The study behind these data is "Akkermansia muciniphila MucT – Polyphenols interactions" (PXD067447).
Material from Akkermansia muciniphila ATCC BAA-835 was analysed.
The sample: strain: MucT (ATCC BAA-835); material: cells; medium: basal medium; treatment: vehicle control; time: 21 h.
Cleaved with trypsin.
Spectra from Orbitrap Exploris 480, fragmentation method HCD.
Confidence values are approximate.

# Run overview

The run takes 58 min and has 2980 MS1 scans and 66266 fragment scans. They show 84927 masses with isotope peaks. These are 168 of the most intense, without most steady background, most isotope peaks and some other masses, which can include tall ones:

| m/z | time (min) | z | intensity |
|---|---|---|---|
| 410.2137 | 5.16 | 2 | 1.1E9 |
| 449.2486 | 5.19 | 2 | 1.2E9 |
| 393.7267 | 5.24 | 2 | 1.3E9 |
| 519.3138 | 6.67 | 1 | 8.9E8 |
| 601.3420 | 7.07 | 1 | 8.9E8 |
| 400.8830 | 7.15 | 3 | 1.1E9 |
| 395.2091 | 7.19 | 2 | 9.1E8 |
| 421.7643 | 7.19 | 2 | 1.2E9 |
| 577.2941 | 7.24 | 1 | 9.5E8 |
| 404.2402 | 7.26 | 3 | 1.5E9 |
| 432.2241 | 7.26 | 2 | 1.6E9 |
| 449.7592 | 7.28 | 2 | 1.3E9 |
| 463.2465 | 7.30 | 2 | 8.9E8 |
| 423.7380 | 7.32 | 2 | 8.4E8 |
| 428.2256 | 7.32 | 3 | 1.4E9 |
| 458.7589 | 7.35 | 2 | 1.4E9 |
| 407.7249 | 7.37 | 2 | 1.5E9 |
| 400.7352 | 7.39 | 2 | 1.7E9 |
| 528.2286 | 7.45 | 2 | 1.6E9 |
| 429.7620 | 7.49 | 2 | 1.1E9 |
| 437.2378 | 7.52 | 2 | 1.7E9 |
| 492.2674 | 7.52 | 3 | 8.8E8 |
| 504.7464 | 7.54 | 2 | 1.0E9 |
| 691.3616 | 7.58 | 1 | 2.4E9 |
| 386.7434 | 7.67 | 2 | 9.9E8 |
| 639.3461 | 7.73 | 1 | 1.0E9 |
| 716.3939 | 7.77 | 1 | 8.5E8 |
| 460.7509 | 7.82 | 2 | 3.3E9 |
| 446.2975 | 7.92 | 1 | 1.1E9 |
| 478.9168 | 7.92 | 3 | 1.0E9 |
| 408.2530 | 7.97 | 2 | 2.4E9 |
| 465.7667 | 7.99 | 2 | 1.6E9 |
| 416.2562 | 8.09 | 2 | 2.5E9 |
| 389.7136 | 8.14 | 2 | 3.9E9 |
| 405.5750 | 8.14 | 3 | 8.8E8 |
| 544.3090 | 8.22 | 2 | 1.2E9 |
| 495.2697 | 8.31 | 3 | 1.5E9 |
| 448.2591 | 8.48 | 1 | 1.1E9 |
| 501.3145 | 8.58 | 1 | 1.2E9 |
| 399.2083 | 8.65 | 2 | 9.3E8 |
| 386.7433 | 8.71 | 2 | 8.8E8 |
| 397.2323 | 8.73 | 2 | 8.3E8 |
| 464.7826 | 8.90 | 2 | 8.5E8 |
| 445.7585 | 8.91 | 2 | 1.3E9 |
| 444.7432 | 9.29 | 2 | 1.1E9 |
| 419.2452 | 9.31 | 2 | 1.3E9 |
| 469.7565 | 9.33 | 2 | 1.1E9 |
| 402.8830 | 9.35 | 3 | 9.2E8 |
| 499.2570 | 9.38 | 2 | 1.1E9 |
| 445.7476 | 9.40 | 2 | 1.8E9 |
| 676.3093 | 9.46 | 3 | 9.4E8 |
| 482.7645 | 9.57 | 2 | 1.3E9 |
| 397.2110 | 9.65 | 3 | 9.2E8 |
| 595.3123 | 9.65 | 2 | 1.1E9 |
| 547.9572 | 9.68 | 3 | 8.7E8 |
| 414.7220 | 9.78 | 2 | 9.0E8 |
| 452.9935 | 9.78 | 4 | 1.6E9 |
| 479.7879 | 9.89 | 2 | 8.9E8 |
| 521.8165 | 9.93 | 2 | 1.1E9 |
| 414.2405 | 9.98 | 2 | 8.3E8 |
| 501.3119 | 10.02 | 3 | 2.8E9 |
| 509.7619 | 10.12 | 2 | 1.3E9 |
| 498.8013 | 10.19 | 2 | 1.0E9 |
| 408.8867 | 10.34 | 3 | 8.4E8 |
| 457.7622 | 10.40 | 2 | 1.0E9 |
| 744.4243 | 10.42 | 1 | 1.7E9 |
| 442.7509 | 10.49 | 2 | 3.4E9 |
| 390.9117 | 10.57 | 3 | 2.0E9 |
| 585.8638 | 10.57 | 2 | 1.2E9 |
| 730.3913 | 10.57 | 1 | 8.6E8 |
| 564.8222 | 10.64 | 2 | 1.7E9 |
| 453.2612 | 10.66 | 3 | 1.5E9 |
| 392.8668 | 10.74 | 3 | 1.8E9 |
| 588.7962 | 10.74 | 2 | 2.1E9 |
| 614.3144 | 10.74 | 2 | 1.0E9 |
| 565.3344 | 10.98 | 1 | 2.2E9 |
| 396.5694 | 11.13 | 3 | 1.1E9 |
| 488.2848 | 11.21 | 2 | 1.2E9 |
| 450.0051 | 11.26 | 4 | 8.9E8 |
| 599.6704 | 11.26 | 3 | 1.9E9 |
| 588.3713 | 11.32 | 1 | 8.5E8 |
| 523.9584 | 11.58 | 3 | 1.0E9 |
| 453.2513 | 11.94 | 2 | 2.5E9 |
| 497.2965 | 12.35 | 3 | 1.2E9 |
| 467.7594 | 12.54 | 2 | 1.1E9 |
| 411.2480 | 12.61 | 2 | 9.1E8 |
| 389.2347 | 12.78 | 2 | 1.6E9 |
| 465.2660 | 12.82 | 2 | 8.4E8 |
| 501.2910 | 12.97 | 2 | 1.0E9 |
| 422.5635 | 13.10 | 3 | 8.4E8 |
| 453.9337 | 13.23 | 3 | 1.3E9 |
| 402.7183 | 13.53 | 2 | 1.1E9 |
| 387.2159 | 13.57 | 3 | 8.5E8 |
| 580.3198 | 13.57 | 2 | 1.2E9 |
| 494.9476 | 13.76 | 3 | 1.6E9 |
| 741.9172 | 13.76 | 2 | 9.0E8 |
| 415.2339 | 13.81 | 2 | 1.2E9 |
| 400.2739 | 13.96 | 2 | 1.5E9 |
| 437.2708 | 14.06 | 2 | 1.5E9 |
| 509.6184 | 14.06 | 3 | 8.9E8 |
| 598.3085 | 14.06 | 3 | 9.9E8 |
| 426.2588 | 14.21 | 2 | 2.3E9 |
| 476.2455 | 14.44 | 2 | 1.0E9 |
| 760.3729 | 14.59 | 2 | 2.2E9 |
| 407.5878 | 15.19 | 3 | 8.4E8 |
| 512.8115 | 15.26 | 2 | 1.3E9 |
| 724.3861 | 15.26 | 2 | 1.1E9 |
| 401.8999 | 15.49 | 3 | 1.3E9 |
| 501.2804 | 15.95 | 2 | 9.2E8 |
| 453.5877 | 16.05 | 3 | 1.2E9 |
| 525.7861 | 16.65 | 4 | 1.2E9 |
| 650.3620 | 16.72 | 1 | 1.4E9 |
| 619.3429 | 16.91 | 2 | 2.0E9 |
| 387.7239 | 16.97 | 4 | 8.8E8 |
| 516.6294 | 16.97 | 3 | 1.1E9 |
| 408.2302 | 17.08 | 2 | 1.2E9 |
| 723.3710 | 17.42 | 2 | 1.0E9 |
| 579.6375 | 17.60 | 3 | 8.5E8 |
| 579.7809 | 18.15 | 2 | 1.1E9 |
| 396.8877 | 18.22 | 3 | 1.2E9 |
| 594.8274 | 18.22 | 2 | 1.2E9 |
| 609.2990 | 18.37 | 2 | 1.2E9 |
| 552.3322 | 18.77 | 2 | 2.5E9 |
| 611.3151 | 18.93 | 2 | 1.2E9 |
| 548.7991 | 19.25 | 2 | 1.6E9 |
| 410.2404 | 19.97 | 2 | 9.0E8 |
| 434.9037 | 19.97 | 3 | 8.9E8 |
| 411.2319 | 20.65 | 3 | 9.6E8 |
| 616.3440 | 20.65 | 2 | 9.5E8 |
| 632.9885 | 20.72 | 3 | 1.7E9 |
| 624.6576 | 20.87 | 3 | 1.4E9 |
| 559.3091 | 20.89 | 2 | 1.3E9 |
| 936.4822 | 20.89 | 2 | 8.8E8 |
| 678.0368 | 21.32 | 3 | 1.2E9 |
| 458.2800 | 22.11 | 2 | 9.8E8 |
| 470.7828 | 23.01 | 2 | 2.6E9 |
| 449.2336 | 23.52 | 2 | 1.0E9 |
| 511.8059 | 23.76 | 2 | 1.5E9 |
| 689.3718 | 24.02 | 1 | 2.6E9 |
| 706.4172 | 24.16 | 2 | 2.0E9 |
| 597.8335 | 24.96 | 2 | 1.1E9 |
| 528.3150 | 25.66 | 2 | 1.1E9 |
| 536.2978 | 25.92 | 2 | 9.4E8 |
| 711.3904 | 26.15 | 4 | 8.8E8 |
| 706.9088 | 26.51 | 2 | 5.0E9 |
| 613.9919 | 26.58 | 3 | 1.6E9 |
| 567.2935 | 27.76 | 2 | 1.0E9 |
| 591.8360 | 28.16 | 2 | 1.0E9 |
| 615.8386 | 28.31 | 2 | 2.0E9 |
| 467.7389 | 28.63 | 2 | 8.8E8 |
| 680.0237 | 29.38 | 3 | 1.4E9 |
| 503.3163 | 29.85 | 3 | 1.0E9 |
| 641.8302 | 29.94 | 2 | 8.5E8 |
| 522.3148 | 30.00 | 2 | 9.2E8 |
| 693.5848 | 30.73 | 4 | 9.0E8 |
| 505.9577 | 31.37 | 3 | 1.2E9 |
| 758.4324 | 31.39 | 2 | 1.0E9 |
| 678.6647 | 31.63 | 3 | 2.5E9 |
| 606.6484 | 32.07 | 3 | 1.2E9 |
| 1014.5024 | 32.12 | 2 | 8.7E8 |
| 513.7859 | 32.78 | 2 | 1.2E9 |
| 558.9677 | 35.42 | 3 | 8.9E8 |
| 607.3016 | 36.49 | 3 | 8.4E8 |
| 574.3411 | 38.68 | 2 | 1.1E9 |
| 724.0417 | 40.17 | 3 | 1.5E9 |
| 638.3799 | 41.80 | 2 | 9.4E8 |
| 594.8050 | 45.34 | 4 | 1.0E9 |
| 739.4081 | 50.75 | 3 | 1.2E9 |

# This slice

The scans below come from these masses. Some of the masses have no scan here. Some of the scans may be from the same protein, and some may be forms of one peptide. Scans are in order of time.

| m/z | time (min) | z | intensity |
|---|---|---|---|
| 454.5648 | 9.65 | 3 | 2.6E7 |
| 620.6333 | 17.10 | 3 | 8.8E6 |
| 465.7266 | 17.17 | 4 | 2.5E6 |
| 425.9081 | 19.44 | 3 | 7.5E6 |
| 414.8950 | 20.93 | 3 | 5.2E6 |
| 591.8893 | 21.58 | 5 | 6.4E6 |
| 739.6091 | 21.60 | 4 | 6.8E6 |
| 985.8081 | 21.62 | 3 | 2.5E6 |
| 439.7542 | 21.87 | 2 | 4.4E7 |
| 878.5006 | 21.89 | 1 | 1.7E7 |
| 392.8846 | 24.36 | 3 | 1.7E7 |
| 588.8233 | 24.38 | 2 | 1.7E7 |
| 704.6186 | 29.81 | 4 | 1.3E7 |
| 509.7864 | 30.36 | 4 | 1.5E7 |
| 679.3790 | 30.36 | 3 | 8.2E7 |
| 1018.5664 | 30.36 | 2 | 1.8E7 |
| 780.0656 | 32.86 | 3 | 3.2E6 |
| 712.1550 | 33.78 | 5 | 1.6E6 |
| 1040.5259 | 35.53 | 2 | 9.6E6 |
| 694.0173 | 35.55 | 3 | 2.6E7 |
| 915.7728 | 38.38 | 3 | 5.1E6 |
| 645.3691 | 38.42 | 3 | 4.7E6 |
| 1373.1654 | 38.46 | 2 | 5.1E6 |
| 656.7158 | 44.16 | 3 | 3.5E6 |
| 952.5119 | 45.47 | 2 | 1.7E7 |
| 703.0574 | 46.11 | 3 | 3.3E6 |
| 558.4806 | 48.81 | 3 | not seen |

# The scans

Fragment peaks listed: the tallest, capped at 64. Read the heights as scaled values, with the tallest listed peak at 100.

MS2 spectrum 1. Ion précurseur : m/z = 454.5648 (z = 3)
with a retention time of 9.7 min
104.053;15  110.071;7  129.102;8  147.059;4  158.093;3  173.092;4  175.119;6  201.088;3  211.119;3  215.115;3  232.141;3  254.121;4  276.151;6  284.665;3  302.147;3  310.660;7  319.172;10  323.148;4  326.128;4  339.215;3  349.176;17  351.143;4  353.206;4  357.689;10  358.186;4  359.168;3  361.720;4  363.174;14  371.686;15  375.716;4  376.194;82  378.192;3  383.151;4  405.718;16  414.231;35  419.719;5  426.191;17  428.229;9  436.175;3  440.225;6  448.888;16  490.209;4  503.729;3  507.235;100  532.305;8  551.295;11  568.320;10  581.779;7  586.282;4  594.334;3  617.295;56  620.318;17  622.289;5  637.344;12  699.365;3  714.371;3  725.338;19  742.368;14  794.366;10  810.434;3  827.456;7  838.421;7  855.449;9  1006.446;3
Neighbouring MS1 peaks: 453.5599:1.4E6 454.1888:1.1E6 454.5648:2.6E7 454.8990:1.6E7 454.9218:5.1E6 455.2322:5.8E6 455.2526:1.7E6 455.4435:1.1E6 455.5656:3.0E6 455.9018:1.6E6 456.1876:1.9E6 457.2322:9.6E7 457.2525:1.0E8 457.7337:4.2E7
Annotated peaks: -
Best match: no confident match

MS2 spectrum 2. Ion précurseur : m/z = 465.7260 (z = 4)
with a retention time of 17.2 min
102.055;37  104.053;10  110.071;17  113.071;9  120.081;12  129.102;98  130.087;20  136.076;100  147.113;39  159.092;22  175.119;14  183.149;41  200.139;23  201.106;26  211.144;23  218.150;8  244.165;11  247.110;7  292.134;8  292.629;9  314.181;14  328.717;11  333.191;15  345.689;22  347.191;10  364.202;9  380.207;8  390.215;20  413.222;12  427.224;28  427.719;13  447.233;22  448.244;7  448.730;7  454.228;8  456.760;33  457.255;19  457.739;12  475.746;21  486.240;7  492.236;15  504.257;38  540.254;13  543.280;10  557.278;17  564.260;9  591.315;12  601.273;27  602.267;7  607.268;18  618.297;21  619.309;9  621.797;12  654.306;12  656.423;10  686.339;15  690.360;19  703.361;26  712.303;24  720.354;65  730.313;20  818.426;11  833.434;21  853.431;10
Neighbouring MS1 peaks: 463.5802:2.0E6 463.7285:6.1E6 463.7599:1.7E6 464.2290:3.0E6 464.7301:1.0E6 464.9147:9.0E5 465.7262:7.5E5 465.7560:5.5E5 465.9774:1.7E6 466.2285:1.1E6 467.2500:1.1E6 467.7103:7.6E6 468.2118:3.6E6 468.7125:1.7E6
Annotated peaks:
136.076  immonium Y
129.102  y1-H2O+
147.113  y1+
504.257  y5+
102.055  immonium E
427.224  b8++
601.273  y6-NH3+
200.139  b2+
159.092  immonium W
447.233  y4+
345.689  b7++
618.297  y6+
475.746  b9++
730.313  y7-NH3+
130.087  y1-NH3+
390.215  y3+
690.360  b7+
557.278  b10++
110.071  immonium H
333.191  y2+
314.181  b3+
540.254  PAAHY internal
654.306  y11++
621.797  b11++
853.431  b8+
Best match: AKNPAAHYPYENGGGWK
P(correct): 0.99

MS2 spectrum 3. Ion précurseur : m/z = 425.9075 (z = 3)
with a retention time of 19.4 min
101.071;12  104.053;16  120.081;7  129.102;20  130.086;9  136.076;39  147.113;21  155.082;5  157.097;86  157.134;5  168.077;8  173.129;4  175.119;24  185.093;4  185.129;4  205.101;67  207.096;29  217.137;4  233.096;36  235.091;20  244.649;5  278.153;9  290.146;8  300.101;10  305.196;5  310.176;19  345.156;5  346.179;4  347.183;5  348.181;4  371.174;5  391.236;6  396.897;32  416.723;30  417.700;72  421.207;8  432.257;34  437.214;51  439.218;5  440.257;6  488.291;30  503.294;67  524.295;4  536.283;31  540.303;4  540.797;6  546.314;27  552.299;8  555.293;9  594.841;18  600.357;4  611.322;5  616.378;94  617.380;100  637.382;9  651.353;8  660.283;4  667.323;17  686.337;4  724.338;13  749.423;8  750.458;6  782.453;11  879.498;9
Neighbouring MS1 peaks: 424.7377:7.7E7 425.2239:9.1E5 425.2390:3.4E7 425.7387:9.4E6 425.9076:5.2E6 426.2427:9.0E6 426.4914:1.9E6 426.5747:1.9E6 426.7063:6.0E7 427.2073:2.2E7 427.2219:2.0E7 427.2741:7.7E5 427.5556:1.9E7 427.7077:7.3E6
Annotated peaks:
157.097  a2+
136.076  immonium Y
396.897  y10+++
546.314  y9++
147.113  y1+
129.102  y1-H2O+
310.176  y2+
594.841  y10++
637.382  PGRVNI internal
130.086  y1-NH3+
552.299  y4+
421.207  y3-H2O+
439.218  y3+
611.322  b6+
185.093  b2+
524.295  PGRVN internal
Best match: SPGRVNIIEYK
P(correct): 0.99
Likely interfering peptide: TMLAGSLR (2+, m/z 424.74): y1+ 175.119, b2+ 233.096, b3+ 346.179, y4+ 432.257, y5+ 503.294, y6+ 616.378

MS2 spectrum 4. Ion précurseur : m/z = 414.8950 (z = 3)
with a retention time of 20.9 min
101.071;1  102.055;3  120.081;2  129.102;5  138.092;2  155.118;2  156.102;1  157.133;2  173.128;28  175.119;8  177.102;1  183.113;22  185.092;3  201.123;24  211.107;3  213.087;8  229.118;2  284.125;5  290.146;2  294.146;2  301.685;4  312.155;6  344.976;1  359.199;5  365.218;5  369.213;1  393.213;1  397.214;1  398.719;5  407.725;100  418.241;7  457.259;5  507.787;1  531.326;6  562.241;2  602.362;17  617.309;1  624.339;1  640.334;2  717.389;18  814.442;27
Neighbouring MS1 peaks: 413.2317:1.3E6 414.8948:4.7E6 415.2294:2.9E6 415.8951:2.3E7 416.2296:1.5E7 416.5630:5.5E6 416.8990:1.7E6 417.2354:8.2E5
Annotated peaks:
407.725  y7++
814.442  y7+
201.123  a2+
717.389  y6+
602.362  y5+
213.087  PD internal
175.119  y1+
418.241  y3+
312.155  b3-H2O+
531.326  y4+
359.199  y6++
457.259  y8++
284.125  PDA internal
398.719  y7-H2O++
301.685  y5++
211.107  b2-H2O+
185.092  PD-CO internal
102.055  a1+
229.118  b2+
290.146  y2+
640.334  PDALKD internal
507.787  y9++
Best match: EVTVPDALKDR
P(correct): 0.99

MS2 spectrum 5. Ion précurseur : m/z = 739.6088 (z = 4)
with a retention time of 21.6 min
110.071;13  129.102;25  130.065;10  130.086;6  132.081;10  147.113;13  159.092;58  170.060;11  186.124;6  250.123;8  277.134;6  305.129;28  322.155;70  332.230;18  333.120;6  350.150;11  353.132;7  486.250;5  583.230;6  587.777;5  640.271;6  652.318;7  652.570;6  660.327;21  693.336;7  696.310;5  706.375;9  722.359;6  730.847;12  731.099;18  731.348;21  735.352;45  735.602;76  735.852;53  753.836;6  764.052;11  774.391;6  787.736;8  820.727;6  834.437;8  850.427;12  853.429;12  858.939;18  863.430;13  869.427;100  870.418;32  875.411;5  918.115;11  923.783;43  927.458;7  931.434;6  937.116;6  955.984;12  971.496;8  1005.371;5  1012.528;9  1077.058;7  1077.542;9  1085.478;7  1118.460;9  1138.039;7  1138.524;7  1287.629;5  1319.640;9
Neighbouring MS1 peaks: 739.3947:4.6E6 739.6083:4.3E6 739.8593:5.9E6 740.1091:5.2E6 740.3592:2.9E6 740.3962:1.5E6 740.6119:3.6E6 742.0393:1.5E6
Annotated peaks:
869.427  y25+++
735.602  prec-NH3++++ isotope
322.155  a2+
159.092  immonium W
735.852  prec-NH3++++ 2nd isotope
735.352  prec-NH3++++
923.783  y26+++
129.102  y1-H2O+
660.327  y12++
332.230  y3+
858.939  y16++
147.113  y1+
110.071  immonium H
850.427  y24+++
955.984  y18++
764.052  y21+++
350.150  b2+
1012.528  y19++
706.375  y7+
1319.640  y12+
834.437  y8+
787.736  y22+++
971.496  y9+
1077.058  y20++
652.318  y25++++
927.458  y17++
753.836  b14-NH3++
937.116  b26+++
652.570  y25++++ isotope
186.124  GK internal
130.086  y1-NH3+
486.250  y9++
696.310  b13-H2O++
875.411  b24+++
Best match: WYGGMAHELGHGLNLPHNHQTASDGKK
P(correct): 0.99

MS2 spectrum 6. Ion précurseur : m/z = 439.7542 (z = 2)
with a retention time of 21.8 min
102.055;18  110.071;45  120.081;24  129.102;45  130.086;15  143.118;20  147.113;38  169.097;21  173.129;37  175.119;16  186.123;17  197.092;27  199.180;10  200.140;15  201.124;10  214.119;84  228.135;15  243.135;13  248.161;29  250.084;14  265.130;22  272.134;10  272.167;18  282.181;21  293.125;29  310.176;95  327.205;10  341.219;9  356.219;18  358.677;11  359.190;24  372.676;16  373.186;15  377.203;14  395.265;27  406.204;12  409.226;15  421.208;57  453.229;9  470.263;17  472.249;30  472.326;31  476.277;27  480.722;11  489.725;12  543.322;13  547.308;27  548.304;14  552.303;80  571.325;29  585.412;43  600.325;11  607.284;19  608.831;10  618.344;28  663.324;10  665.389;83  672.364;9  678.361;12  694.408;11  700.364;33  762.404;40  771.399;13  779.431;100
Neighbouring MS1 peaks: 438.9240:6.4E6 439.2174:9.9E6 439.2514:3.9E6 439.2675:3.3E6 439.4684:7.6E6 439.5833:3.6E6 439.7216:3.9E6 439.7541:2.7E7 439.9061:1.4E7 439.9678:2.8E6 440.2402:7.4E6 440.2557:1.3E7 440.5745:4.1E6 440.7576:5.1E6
Against scan 3, this peptide measures about 397.21 Da lighter. Shared peaks include scan 3's y1+, y2+ and y4+. Moved by the same mass: that scan's b6+ to 214.119 (b2+ here).
Annotated peaks:
779.431  y6+
310.176  y2+
214.119  b2+
665.389  y5+
552.303  y4+
421.208  y3-H2O+
129.102  y1-H2O+
762.404  y6-NH3+
147.113  y1+
197.092  b2-NH3+
102.055  immonium E
356.219  IIE internal
186.123  a2+
470.263  NIIE internal
130.086  y1-NH3+
327.205  b3+
341.219  NII internal
Best match: VNIIEYK
P(correct): 0.99
Likely interfering peptide: SIRDVEAAVETK (3+, m/z 439.91): b2+ 201.124, y2+ 248.161, y3+ 377.203, b4+ 472.249, y5+ 547.308, b5+ 571.325, y6+ 618.344, b6+ 700.364, b7+ 771.399

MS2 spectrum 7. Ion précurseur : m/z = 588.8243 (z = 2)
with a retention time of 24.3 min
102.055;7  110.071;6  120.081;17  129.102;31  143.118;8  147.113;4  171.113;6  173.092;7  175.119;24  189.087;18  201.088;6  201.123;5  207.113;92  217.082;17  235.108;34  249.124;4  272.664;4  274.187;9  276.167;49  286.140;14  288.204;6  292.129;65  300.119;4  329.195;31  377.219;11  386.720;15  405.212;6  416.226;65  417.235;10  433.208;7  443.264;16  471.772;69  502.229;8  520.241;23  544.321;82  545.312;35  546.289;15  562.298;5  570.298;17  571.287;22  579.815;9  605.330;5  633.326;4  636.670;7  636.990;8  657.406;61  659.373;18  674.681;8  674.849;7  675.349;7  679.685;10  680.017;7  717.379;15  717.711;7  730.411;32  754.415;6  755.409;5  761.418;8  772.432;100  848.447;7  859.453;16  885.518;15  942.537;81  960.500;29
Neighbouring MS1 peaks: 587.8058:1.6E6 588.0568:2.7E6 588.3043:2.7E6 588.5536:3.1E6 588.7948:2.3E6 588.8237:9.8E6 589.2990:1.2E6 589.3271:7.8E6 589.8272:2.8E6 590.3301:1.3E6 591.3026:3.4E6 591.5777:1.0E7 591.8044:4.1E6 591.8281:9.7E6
Annotated peaks:
772.432  y7+
207.113  a2+
544.321  y5+
942.537  y9+
471.772  y9++
416.226  y4+
292.129  b3+
657.406  y6+
545.312  y10++
235.108  b2+
329.195  y3+
175.119  y1+
520.241  b5+
120.081  immonium F
443.264  y8++
885.518  y8+
386.720  y7++
286.140  GLD internal
377.219  a4+
579.815  prec-H2O++
761.418  b7+
143.118  GL-CO internal
502.229  b5-H2O+
433.208  FGLD internal
848.447  b8+
405.212  b4+
171.113  GL internal
754.415  y7-H2O+
755.409  y7-NH3+
605.330  a6+
272.664  y5++
633.326  b6+
Best match: SFGLDIKSPGR
P(correct): 0.99
Likely interfering peptide: SETEALEELR (2+, m/z 588.79): b2+ 217.082, y2+ 288.204, y4+ 546.289, y5+ 659.373, y6+ 730.411, y7+ 859.453, y8+ 960.500

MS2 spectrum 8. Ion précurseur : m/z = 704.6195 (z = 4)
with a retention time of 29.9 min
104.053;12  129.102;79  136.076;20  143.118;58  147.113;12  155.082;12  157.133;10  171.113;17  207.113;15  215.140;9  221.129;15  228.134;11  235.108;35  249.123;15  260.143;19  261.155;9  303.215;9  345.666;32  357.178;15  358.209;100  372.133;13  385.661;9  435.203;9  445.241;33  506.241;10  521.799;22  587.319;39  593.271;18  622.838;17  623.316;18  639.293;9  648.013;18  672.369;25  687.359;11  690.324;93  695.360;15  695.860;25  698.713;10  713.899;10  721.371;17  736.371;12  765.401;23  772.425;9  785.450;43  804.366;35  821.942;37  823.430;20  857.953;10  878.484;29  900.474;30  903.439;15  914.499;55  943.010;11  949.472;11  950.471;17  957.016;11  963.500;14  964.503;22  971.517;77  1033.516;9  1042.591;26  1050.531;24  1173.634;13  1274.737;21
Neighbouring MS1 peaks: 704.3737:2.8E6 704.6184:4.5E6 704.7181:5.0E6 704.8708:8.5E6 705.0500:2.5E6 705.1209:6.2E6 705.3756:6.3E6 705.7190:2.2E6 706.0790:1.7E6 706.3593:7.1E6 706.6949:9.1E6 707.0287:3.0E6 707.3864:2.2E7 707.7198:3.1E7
Annotated peaks: -
Best match: not identified

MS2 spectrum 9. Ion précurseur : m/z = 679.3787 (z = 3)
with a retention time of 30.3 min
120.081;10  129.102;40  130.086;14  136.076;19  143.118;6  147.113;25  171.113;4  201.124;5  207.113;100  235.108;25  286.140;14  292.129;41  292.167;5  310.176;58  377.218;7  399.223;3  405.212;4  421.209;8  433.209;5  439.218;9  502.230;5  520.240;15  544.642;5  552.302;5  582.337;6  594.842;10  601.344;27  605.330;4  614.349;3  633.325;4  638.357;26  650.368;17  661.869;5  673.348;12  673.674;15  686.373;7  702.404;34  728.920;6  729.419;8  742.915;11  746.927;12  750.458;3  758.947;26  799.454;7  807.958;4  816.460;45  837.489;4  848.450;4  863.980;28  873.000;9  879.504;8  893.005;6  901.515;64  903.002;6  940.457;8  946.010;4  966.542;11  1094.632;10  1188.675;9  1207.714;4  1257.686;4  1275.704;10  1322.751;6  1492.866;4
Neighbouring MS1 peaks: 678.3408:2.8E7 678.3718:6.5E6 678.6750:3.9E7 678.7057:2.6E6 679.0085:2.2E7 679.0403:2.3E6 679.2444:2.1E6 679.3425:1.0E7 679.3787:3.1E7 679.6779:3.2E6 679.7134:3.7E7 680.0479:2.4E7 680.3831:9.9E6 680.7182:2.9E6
Against scan 3, this peptide measures about 760.41 Da heavier. Recurring here: that scan's y1+, y2+, y3+, y4+ and y10++. Moved by the same mass, divided by the ion's charge: that scan's y10+++ to 650.368 (y17+++ here).
Annotated peaks:
207.113  a2+
901.515  y16++
310.176  y2+
816.460  y14++
292.129  b3+
129.102  y1-H2O+
702.404  y12++
863.980  b16++
601.344  y16+++
758.947  y13++
638.357  y11++
147.113  y1+
235.108  b2+
136.076  immonium Y
650.368  y17+++
520.240  b5+
286.140  GLD internal
130.086  y1-NH3+
742.915  b14++
966.542  y17-NH3++
120.081  immonium F
594.842  y10++
1275.704  y11+
1188.675  y10+
439.218  y3+
873.000  y15++
421.209  y3-H2O+
686.373  b13++
377.218  a4+
799.454  b15++
582.337  y15+++
893.005  y16-NH3++
143.118  GL-CO internal
292.167  y2-H2O+
552.302  y4+
502.230  b5-H2O+
433.209  FGLD internal
405.212  b4+
633.325  b6+
171.113  GL internal
848.450  b8+
1257.686  b12+
605.330  a6+
399.223  GLDI internal
Best match: SFGLDIKSPGRVNIIEYK
P(correct): 0.99

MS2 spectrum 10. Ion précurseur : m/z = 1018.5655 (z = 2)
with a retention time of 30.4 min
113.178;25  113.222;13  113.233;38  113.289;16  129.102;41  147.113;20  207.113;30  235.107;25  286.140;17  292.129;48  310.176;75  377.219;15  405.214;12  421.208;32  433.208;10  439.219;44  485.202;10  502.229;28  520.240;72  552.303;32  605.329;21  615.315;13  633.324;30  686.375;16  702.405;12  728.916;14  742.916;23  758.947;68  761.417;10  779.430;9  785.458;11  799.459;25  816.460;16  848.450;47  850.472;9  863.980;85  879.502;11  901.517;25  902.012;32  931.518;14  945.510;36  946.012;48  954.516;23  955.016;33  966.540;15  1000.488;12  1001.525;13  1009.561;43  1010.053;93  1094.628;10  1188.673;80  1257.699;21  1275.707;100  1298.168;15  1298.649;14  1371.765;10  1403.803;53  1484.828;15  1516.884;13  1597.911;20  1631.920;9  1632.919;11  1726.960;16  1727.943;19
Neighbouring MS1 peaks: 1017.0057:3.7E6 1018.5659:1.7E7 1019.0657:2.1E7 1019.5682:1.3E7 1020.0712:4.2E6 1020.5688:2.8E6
Same neutral mass as scan 9, at another charge and at about the same time. Recurring here: scan 9's y3+, y4+, y10+, y11+, y12++, y13++, y14++ and y16++.
Annotated peaks:
1275.707  y11+
1010.053  prec-NH3++
863.980  b16++
1188.673  y10+
310.176  y2+
520.240  b5+
758.947  y13++
1403.803  y12+
292.129  b3+
848.450  b8+
439.219  y3+
1009.561  prec-H2O++
129.102  y1-H2O+
945.510  b9+
421.208  y3-H2O+
552.303  y4+
902.012  y16++ isotope
207.113  a2+
633.324  b6+
502.229  b5-H2O+
799.459  b15++
235.107  b2+
901.517  y16++
742.916  b14++
605.329  a6+
1257.699  b12+
1597.911  b15+
147.113  y1+
286.140  GLD internal
1726.960  b16+
816.460  y14++
686.375  b13++
377.219  a4+
1484.828  b14+
966.540  y17-NH3++
1516.884  y13+
615.315  b6-H2O+
405.214  b4+
702.405  y12++
1632.919  y14+ isotope
433.208  FGLD internal
761.417  b7+
1631.920  y14+
779.430  y6+
Best match: SFGLDIKSPGRVNIIEYK
P(correct): 0.99

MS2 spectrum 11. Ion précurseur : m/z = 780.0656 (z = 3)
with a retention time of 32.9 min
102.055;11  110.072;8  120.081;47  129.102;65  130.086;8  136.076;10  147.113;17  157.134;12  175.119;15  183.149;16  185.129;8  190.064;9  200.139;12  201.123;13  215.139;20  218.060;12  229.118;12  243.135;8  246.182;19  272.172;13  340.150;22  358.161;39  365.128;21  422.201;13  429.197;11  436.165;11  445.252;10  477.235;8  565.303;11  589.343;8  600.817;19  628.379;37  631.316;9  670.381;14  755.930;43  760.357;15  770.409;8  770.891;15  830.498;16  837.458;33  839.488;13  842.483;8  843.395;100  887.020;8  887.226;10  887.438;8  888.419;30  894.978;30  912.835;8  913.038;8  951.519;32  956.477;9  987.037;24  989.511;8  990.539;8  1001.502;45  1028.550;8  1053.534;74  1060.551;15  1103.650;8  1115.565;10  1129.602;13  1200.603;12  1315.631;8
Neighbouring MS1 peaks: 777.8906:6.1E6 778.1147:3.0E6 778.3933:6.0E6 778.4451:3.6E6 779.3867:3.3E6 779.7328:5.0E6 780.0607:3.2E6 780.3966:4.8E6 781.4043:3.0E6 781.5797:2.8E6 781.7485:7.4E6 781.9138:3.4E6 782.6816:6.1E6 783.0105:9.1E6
Annotated peaks:
120.081  immonium F
755.930  y13++
837.458  y14++
951.519  y16++
894.978  y15++
987.037  y17++
365.128  b3+
175.119  y1+
839.488  y7+
218.060  b2+
436.165  b4+
136.076  immonium Y
190.064  a2+
589.343  y5+
110.072  immonium H
Best match: NCFALDYPAFDIKHLGQKTR with an M+1 precursor
P(correct): 0.90

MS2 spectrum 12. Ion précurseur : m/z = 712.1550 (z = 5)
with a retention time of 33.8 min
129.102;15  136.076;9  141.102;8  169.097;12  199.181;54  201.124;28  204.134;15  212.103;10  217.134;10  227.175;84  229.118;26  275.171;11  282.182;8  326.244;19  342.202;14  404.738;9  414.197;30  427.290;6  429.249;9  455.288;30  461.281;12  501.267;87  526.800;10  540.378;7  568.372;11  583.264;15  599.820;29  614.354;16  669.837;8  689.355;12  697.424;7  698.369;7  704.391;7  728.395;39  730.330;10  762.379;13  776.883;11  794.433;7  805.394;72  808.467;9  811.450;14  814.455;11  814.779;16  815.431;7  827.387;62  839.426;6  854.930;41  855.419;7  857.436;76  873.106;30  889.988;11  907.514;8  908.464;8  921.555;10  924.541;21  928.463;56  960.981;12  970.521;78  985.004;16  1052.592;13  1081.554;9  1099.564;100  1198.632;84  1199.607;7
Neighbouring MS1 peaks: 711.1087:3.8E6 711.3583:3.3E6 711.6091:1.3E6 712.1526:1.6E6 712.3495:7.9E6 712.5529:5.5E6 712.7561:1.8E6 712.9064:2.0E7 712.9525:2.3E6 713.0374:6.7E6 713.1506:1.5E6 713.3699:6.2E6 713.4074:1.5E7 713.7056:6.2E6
Annotated peaks:
827.387  y7+
414.197  y7++
583.264  y5+
1052.592  b9+
461.281  b8++
921.555  b8+
730.330  y6+
526.800  b9++
404.738  b7++
808.467  b7+
136.076  immonium Y
Best match: KSQHTLIIMPTWNDEKNGPDNPGGVPFYGMGR
P(correct): 0.60
Likely interfering peptide: LLVELENLPEAGK (2+, m/z 712.91): y2+ 204.134, b2+ 227.175, y3+ 275.171, b3+ 326.244, b4+ 455.288, y5+ 501.267, b5+ 568.372, y6+ 614.354, y7+ 728.395, b7+ 811.450, y8+ 857.436, b8+ 924.541, y9+ 970.521, y10+ 1099.564, y11+ 1198.632

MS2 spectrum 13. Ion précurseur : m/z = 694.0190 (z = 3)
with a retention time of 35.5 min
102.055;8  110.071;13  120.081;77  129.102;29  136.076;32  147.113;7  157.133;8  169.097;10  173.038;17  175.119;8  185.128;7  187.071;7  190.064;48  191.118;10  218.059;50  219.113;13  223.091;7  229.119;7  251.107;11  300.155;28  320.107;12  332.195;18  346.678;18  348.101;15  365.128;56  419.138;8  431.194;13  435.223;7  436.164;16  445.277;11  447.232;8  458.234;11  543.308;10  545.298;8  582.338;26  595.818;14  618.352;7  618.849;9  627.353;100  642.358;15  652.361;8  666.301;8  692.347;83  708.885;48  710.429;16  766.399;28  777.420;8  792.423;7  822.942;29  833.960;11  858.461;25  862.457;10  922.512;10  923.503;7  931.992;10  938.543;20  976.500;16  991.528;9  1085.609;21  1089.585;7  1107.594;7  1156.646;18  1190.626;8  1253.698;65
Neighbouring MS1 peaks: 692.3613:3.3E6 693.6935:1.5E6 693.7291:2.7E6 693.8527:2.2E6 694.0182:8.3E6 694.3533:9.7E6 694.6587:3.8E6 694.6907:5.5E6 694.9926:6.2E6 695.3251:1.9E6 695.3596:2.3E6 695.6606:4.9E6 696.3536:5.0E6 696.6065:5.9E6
Annotated peaks:
627.353  y11++
120.081  immonium F
1253.698  y11+
365.128  b3+
218.059  b2+
708.885  y12++
190.064  a2+
136.076  immonium Y
129.102  y1-H2O+
822.942  y14++
766.399  y13++
300.155  ALD internal
582.338  y5+
858.461  y15++
1085.609  y9+
938.543  y8+
332.195  y3+
1156.646  y10+
436.164  b4+
710.429  y6+
348.101  b3-NH3+
110.071  immonium H
219.113  FA internal
431.194  PAFD internal
445.277  y4+
931.992  y16++
191.118  FA-CO internal
169.097  PA internal
543.308  y9++
618.849  y11-H2O++ isotope
157.133  AL-CO internal
419.138  b4-NH3+
618.352  y11-H2O++
185.128  AL internal
229.119  LD internal
147.113  y1+
Best match: NCFALDYPAFDIKHLGQK
P(correct): 0.99

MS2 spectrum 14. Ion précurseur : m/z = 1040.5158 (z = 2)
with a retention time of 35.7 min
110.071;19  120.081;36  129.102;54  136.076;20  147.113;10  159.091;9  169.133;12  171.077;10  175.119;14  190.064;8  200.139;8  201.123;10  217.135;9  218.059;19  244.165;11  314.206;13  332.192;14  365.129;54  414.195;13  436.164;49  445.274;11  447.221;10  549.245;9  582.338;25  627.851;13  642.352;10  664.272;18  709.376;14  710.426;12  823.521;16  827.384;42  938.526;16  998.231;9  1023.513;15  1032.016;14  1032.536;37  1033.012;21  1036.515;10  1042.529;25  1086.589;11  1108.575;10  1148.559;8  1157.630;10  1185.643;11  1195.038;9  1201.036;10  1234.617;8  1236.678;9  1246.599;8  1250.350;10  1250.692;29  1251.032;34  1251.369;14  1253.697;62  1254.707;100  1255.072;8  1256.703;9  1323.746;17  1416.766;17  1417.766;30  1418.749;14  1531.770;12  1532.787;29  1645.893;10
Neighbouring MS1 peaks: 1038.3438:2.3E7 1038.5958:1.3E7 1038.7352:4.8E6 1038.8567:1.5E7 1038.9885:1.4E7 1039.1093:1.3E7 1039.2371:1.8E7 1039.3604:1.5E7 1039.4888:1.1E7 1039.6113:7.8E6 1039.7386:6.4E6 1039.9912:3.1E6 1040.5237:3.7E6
The same neutral mass as scan 13, at another charge and at about the same time. Shared peaks include that scan's b4+, y1+, y3+, y4+, y5+, y6+, y8+ and y11+.
Annotated peaks:
1253.697  y11+
129.102  y1-H2O+
365.129  b3+
436.164  b4+
120.081  immonium F
582.338  y5+
136.076  immonium Y
110.071  immonium H
218.059  b2+
664.272  b6+
1416.766  y12+
823.521  y7+
938.526  y8+
332.192  y3+
1032.016  prec-NH3++
710.426  y6+
1531.770  y13+
445.274  y4+
447.221  FALD internal
147.113  y1+
549.245  b5+
1236.678  y11-NH3+
190.064  a2+
Best match: NCFALDYPAFDIKHLGQK
P(correct): 0.90

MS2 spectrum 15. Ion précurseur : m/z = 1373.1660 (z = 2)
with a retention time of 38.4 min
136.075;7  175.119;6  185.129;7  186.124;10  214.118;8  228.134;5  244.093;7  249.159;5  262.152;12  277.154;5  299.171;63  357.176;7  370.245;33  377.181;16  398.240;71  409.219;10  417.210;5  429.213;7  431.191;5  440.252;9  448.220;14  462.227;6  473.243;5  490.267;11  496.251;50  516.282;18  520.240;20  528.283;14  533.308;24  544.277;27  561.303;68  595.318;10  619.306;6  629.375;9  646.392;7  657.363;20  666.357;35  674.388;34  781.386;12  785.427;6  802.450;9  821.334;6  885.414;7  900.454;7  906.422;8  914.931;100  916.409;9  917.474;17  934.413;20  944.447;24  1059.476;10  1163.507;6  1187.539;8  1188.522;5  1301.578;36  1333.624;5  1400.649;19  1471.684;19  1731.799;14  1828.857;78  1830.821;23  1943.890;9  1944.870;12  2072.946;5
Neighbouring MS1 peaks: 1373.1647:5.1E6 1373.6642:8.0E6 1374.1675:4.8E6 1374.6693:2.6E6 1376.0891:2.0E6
Annotated peaks:
914.931  y16++
1828.857  y16+
398.240  b4+
561.303  b5+
299.171  b3+
496.251  y4+
1301.578  y11+
666.357  y6+
674.388  b6+
370.245  a4+
544.277  b5-NH3+
944.447  y8+
533.308  a5+
520.240  YIQD internal
657.363  b6-NH3+
1400.649  y12+
1471.684  y13+
917.474  b8+
377.181  NVY internal
1731.799  y15+
448.220  YAVN internal
528.283  PPYAV internal
781.386  y7+
262.152  y2+
490.267  LNVY internal
186.124  NV-CO internal
595.318  y5+
1059.476  y9+
409.219  y3+
802.450  b7+
1943.890  y17+
214.118  NV internal
906.422  y16-NH3++
1187.539  y10+
136.075  immonium Y
646.392  a6+
185.129  b2+
244.093  QD internal
429.213  PPYA internal
357.176  IQD internal
900.454  b8-NH3+
175.119  y1+
785.427  b7-NH3+
228.134  LN internal
249.159  YI-CO internal
277.154  YI internal
Best match: ALNVYIQDPPYAVNQDYDAVSFSR
P(correct): 0.99

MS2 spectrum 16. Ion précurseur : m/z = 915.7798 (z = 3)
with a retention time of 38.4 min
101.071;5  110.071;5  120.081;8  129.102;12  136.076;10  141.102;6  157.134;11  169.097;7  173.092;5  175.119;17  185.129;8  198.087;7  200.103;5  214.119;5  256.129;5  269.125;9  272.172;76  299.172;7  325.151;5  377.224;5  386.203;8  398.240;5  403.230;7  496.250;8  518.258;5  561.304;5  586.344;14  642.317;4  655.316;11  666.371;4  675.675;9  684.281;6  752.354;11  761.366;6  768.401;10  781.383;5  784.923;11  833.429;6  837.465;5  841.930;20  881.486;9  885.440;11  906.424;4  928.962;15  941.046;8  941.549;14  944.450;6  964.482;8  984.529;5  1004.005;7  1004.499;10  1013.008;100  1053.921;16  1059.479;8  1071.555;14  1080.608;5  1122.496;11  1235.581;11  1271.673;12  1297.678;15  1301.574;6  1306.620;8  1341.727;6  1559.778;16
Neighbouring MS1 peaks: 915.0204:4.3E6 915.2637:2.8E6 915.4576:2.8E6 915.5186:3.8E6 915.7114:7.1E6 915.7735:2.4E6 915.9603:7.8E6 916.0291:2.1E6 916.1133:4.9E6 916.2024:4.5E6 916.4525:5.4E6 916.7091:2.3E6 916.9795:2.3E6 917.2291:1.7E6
The same neutral mass as scan 15, at another charge and at about the same time. Recurring here: scan 15's b4+, b5+, y1+, y4+, y7+, y8+, y9+ and y11+.
Annotated peaks:
175.119  y1+
157.134  a2+
136.076  immonium Y
185.129  b2+
496.250  y4+
1059.479  y9+
120.081  immonium F
299.172  b3+
1301.574  y11+
944.450  y8+
398.240  b4+
101.071  immonium Q
781.383  y7+
561.304  b5+
906.424  y16-NH3++
Best match: ALNVYIQDPPYAVNQDYDAVSFSR
P(correct): 0.90
Likely interfering peptide: ALGYMEKPCEIAQSIPASSPEDFNAKLLHDLDR (4+, m/z 915.46): y3+ 403.230, y4+ 518.258, y5+ 655.316, y6+ 768.401, y7+ 881.486, b10+ 1122.496, b11+ 1235.581, b12+ 1306.620, y11+ 1341.727

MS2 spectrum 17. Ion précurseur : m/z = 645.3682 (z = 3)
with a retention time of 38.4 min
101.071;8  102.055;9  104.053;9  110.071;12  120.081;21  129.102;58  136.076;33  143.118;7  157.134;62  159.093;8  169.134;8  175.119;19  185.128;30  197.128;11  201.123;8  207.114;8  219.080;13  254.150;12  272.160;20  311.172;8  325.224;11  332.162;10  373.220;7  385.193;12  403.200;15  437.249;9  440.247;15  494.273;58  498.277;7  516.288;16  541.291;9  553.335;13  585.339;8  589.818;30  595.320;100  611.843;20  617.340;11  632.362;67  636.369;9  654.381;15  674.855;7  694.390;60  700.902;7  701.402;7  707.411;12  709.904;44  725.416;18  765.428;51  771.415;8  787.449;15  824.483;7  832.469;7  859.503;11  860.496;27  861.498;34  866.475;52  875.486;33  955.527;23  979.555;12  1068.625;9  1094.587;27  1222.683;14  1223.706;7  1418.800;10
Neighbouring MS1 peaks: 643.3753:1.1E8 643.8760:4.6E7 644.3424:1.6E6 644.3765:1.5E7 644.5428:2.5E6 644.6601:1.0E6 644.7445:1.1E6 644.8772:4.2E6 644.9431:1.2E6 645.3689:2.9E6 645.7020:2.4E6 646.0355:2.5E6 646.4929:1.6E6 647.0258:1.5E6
Annotated peaks:
595.320  y5+
157.134  a2+
694.390  y6+
494.273  y4+
866.475  y8+
765.428  y7+
709.904  y13++
875.486  y16++
136.076  immonium Y
185.128  b2+
1094.587  y10+
955.527  b9+
272.160  b3+
611.843  y11++
175.119  y1+
516.288  b5+
654.381  PVKDIT internal
403.200  b4+
1222.683  y11+
553.335  PVKDI internal
219.080  SM internal
254.150  b3-H2O+
385.193  b4-H2O+
979.555  y9+
197.128  PV internal
325.224  PVK internal
1418.800  y13+
332.162  LSM internal
1068.625  b10+
104.053  immonium M
437.249  y3+
201.123  LS internal
585.339  b11++
169.134  PV-CO internal
701.402  y13-H2O++ isotope
700.902  y13-H2O++
498.277  b5-H2O+
Best match: ALSMLPVKDITAVTGYVR
P(correct): 0.99

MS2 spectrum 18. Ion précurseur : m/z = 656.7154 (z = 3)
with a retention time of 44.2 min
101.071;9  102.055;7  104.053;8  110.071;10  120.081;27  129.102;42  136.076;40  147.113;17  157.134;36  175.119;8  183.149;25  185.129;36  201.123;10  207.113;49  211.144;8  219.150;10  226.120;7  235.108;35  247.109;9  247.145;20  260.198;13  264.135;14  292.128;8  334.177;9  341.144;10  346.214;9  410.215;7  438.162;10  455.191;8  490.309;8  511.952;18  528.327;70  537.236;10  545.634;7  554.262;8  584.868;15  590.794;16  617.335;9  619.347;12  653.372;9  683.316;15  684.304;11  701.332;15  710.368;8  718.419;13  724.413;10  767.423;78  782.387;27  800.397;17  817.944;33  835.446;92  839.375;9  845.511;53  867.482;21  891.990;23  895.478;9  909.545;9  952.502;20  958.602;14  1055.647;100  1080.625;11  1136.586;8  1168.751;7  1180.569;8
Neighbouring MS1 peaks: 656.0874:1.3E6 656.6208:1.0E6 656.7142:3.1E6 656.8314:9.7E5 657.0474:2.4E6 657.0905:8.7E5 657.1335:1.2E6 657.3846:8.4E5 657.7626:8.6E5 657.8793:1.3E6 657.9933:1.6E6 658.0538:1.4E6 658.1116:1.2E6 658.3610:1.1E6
Annotated peaks:
1055.647  y10+
528.327  y10++
845.511  y8+
129.102  y1-H2O+
136.076  immonium Y
120.081  immonium F
782.387  b6-H2O+
147.113  y1+
800.397  b6+
701.332  b5+
584.868  y11++
683.316  b5-H2O+
264.135  a2+
958.602  y9+
684.304  b5-NH3+
537.236  b4-NH3+
438.162  b3-NH3+
895.478  b7-H2O+
346.214  VFV internal
101.071  a1+
554.262  b4+
455.191  b3+
292.128  b2+
102.055  immonium E
Best match: QYYVFVIPIGAELSLKK
P(correct): 0.98
Likely interfering peptide: SFVTPQDIKDLAHDILR (3+, m/z 656.69): y1+ 175.119, b2+ 235.108, b3+ 334.177, y5+ 653.372, y6+ 724.413, y9+ 1080.625

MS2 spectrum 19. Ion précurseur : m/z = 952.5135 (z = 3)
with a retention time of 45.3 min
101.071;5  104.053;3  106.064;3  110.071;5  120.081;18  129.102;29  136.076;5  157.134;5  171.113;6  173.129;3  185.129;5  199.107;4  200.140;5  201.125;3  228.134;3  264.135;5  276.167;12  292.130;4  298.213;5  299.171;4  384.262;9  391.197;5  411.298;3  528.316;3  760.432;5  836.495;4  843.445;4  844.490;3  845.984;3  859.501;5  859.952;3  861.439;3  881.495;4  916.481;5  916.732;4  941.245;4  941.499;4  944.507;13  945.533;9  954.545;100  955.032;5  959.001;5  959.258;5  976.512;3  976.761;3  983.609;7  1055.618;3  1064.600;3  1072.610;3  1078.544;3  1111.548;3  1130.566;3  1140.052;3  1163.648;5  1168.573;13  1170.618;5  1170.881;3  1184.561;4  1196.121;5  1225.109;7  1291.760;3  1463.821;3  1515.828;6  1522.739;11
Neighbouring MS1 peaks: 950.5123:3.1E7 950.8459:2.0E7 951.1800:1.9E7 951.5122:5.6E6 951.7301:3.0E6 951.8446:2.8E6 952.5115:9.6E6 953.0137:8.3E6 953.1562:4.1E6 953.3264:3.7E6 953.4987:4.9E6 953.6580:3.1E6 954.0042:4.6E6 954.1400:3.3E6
Annotated peaks: -
Best match: unidentified

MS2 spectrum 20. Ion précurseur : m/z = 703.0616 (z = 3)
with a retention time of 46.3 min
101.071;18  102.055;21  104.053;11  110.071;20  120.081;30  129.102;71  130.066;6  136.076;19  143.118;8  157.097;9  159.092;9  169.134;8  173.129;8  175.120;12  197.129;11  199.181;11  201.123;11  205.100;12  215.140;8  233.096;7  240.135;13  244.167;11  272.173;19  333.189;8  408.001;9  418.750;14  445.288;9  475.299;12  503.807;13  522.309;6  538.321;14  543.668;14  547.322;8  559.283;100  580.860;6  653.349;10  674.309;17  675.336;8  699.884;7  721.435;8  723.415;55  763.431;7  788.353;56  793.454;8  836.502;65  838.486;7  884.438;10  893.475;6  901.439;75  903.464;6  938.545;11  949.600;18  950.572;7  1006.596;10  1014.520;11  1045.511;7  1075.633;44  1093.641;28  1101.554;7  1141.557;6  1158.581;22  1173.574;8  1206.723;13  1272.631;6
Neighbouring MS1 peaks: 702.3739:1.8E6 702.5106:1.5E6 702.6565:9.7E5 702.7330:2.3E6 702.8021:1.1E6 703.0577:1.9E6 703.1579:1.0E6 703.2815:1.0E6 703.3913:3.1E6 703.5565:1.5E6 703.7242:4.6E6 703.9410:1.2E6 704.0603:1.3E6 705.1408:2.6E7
Annotated peaks:
559.283  y5+
901.439  y8+
836.502  b8+
788.353  y7+
723.415  b7+
1075.633  b11-H2O+
1093.641  b11+
1158.581  y11+
102.055  immonium E
674.309  y6+
418.750  b8++
538.321  b11-H2O++
503.807  b10++
1206.723  b12+
175.120  y1+
475.299  b9++
1014.520  y9+
201.123  SI internal
197.129  PV internal
1006.596  b10+
173.129  SI-CO internal
333.189  y3+
169.134  PV-CO internal
547.322  b11++
1101.554  y10+
1141.557  y11-NH3+
Best match: AARPVLDLLGSILNDPESAR
P(correct): 0.90

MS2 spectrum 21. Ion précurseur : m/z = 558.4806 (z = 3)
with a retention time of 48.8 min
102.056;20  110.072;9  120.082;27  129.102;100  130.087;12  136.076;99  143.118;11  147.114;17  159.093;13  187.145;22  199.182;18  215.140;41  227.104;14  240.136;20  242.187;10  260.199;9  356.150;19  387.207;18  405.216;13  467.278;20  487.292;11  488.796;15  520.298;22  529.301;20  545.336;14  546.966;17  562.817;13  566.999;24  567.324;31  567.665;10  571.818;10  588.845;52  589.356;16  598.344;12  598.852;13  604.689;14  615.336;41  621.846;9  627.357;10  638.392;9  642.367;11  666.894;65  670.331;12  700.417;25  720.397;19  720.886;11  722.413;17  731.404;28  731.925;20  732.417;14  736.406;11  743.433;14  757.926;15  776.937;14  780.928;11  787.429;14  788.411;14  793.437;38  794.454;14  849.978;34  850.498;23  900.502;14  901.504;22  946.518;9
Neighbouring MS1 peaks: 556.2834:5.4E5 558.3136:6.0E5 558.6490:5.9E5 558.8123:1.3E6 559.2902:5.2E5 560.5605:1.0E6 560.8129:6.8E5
Annotated peaks: -
Best match: unassigned

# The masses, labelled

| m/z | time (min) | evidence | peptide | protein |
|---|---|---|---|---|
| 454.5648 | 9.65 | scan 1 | unlabelled | - |
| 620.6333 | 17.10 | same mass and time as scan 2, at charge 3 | AKNPAAHYPYENGGGWK | Peptidase M43 pregnancy-associated plasma-A domain-containing protein (B2UR60) |
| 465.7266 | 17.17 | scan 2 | AKNPAAHYPYENGGGWK | Peptidase M43 pregnancy-associated plasma-A domain-containing protein (B2UR60) |
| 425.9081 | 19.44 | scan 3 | SPGRVNIIEYK | Peptidase M43 pregnancy-associated plasma-A domain-containing protein (B2UR60) |
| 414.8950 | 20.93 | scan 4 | EVTVPDALKDR | Peptidase M43 pregnancy-associated plasma-A domain-containing protein (B2UR60) |
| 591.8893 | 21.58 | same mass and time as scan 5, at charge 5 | WYGGMAHELGHGLNLPHNHQTASDGKK | Peptidase M43 pregnancy-associated plasma-A domain-containing protein (B2UR60) |
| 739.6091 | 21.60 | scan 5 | WYGGMAHELGHGLNLPHNHQTASDGKK | Peptidase M43 pregnancy-associated plasma-A domain-containing protein (B2UR60) |
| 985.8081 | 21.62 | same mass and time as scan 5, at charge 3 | WYGGMAHELGHGLNLPHNHQTASDGKK | Peptidase M43 pregnancy-associated plasma-A domain-containing protein (B2UR60) |
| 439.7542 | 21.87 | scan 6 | VNIIEYK | Peptidase M43 pregnancy-associated plasma-A domain-containing protein (B2UR60) |
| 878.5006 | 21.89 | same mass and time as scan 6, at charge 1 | VNIIEYK | Peptidase M43 pregnancy-associated plasma-A domain-containing protein (B2UR60) |
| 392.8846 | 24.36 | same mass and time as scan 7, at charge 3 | SFGLDIKSPGR | Peptidase M43 pregnancy-associated plasma-A domain-containing protein (B2UR60) |
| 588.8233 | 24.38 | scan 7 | SFGLDIKSPGR | Peptidase M43 pregnancy-associated plasma-A domain-containing protein (B2UR60) |
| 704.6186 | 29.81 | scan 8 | unlabelled | - |
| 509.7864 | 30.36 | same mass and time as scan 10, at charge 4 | SFGLDIKSPGRVNIIEYK | Peptidase M43 pregnancy-associated plasma-A domain-containing protein (B2UR60) |
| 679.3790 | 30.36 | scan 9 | SFGLDIKSPGRVNIIEYK | Peptidase M43 pregnancy-associated plasma-A domain-containing protein (B2UR60) |
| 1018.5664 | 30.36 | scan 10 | SFGLDIKSPGRVNIIEYK | Peptidase M43 pregnancy-associated plasma-A domain-containing protein (B2UR60) |
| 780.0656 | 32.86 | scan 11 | NCFALDYPAFDIKHLGQKTR with an M+1 precursor | Peptidase M43 pregnancy-associated plasma-A domain-containing protein (B2UR60) |
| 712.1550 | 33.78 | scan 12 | KSQHTLIIMPTWNDEKNGPDNPGGVPFYGMGR (uncertain) | Peptidase M43 pregnancy-associated plasma-A domain-containing protein (B2UR60), if the peptide is right |
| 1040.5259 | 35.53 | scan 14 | NCFALDYPAFDIKHLGQK | Peptidase M43 pregnancy-associated plasma-A domain-containing protein (B2UR60) |
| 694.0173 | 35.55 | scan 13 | NCFALDYPAFDIKHLGQK | Peptidase M43 pregnancy-associated plasma-A domain-containing protein (B2UR60) |
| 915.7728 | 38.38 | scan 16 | ALNVYIQDPPYAVNQDYDAVSFSR | Peptidase M43 pregnancy-associated plasma-A domain-containing protein (B2UR60) |
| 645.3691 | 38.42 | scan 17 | ALSMLPVKDITAVTGYVR | Cys-tRNA(Pro)/Cys-tRNA(Cys) deacylase (B2UNQ3) |
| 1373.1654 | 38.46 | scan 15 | ALNVYIQDPPYAVNQDYDAVSFSR | Peptidase M43 pregnancy-associated plasma-A domain-containing protein (B2UR60) |
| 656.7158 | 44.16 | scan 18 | QYYVFVIPIGAELSLKK | Cys-tRNA(Pro)/Cys-tRNA(Cys) deacylase (B2UNQ3) |
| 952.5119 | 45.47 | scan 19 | unlabelled | - |
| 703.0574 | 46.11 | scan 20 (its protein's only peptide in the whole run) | AARPVLDLLGSILNDPESAR | Transcriptional regulator, TetR family (B2UQZ9) (rests on one peptide) |
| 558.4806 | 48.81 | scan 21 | unlabelled | - |

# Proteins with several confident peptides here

- Scans 2, 3, 4, 5, 6, 7, 9, 10, 11, 13, 14, 15 and 16: 10 peptides of Peptidase M43 pregnancy-associated plasma-A domain-containing protein (Amuc_1119, B2UR60). These scans cover residues 25-35, 89-123, 172-191, 199-225 and 302-325 of its 385 residues. Scan 12 may belong here too.
- Scans 17 and 18: 2 peptides of Cys-tRNA(Pro)/Cys-tRNA(Cys) deacylase (Amuc_1956, B2UNQ3). These scans cover residues 61-77 and 86-103 of its 164 residues.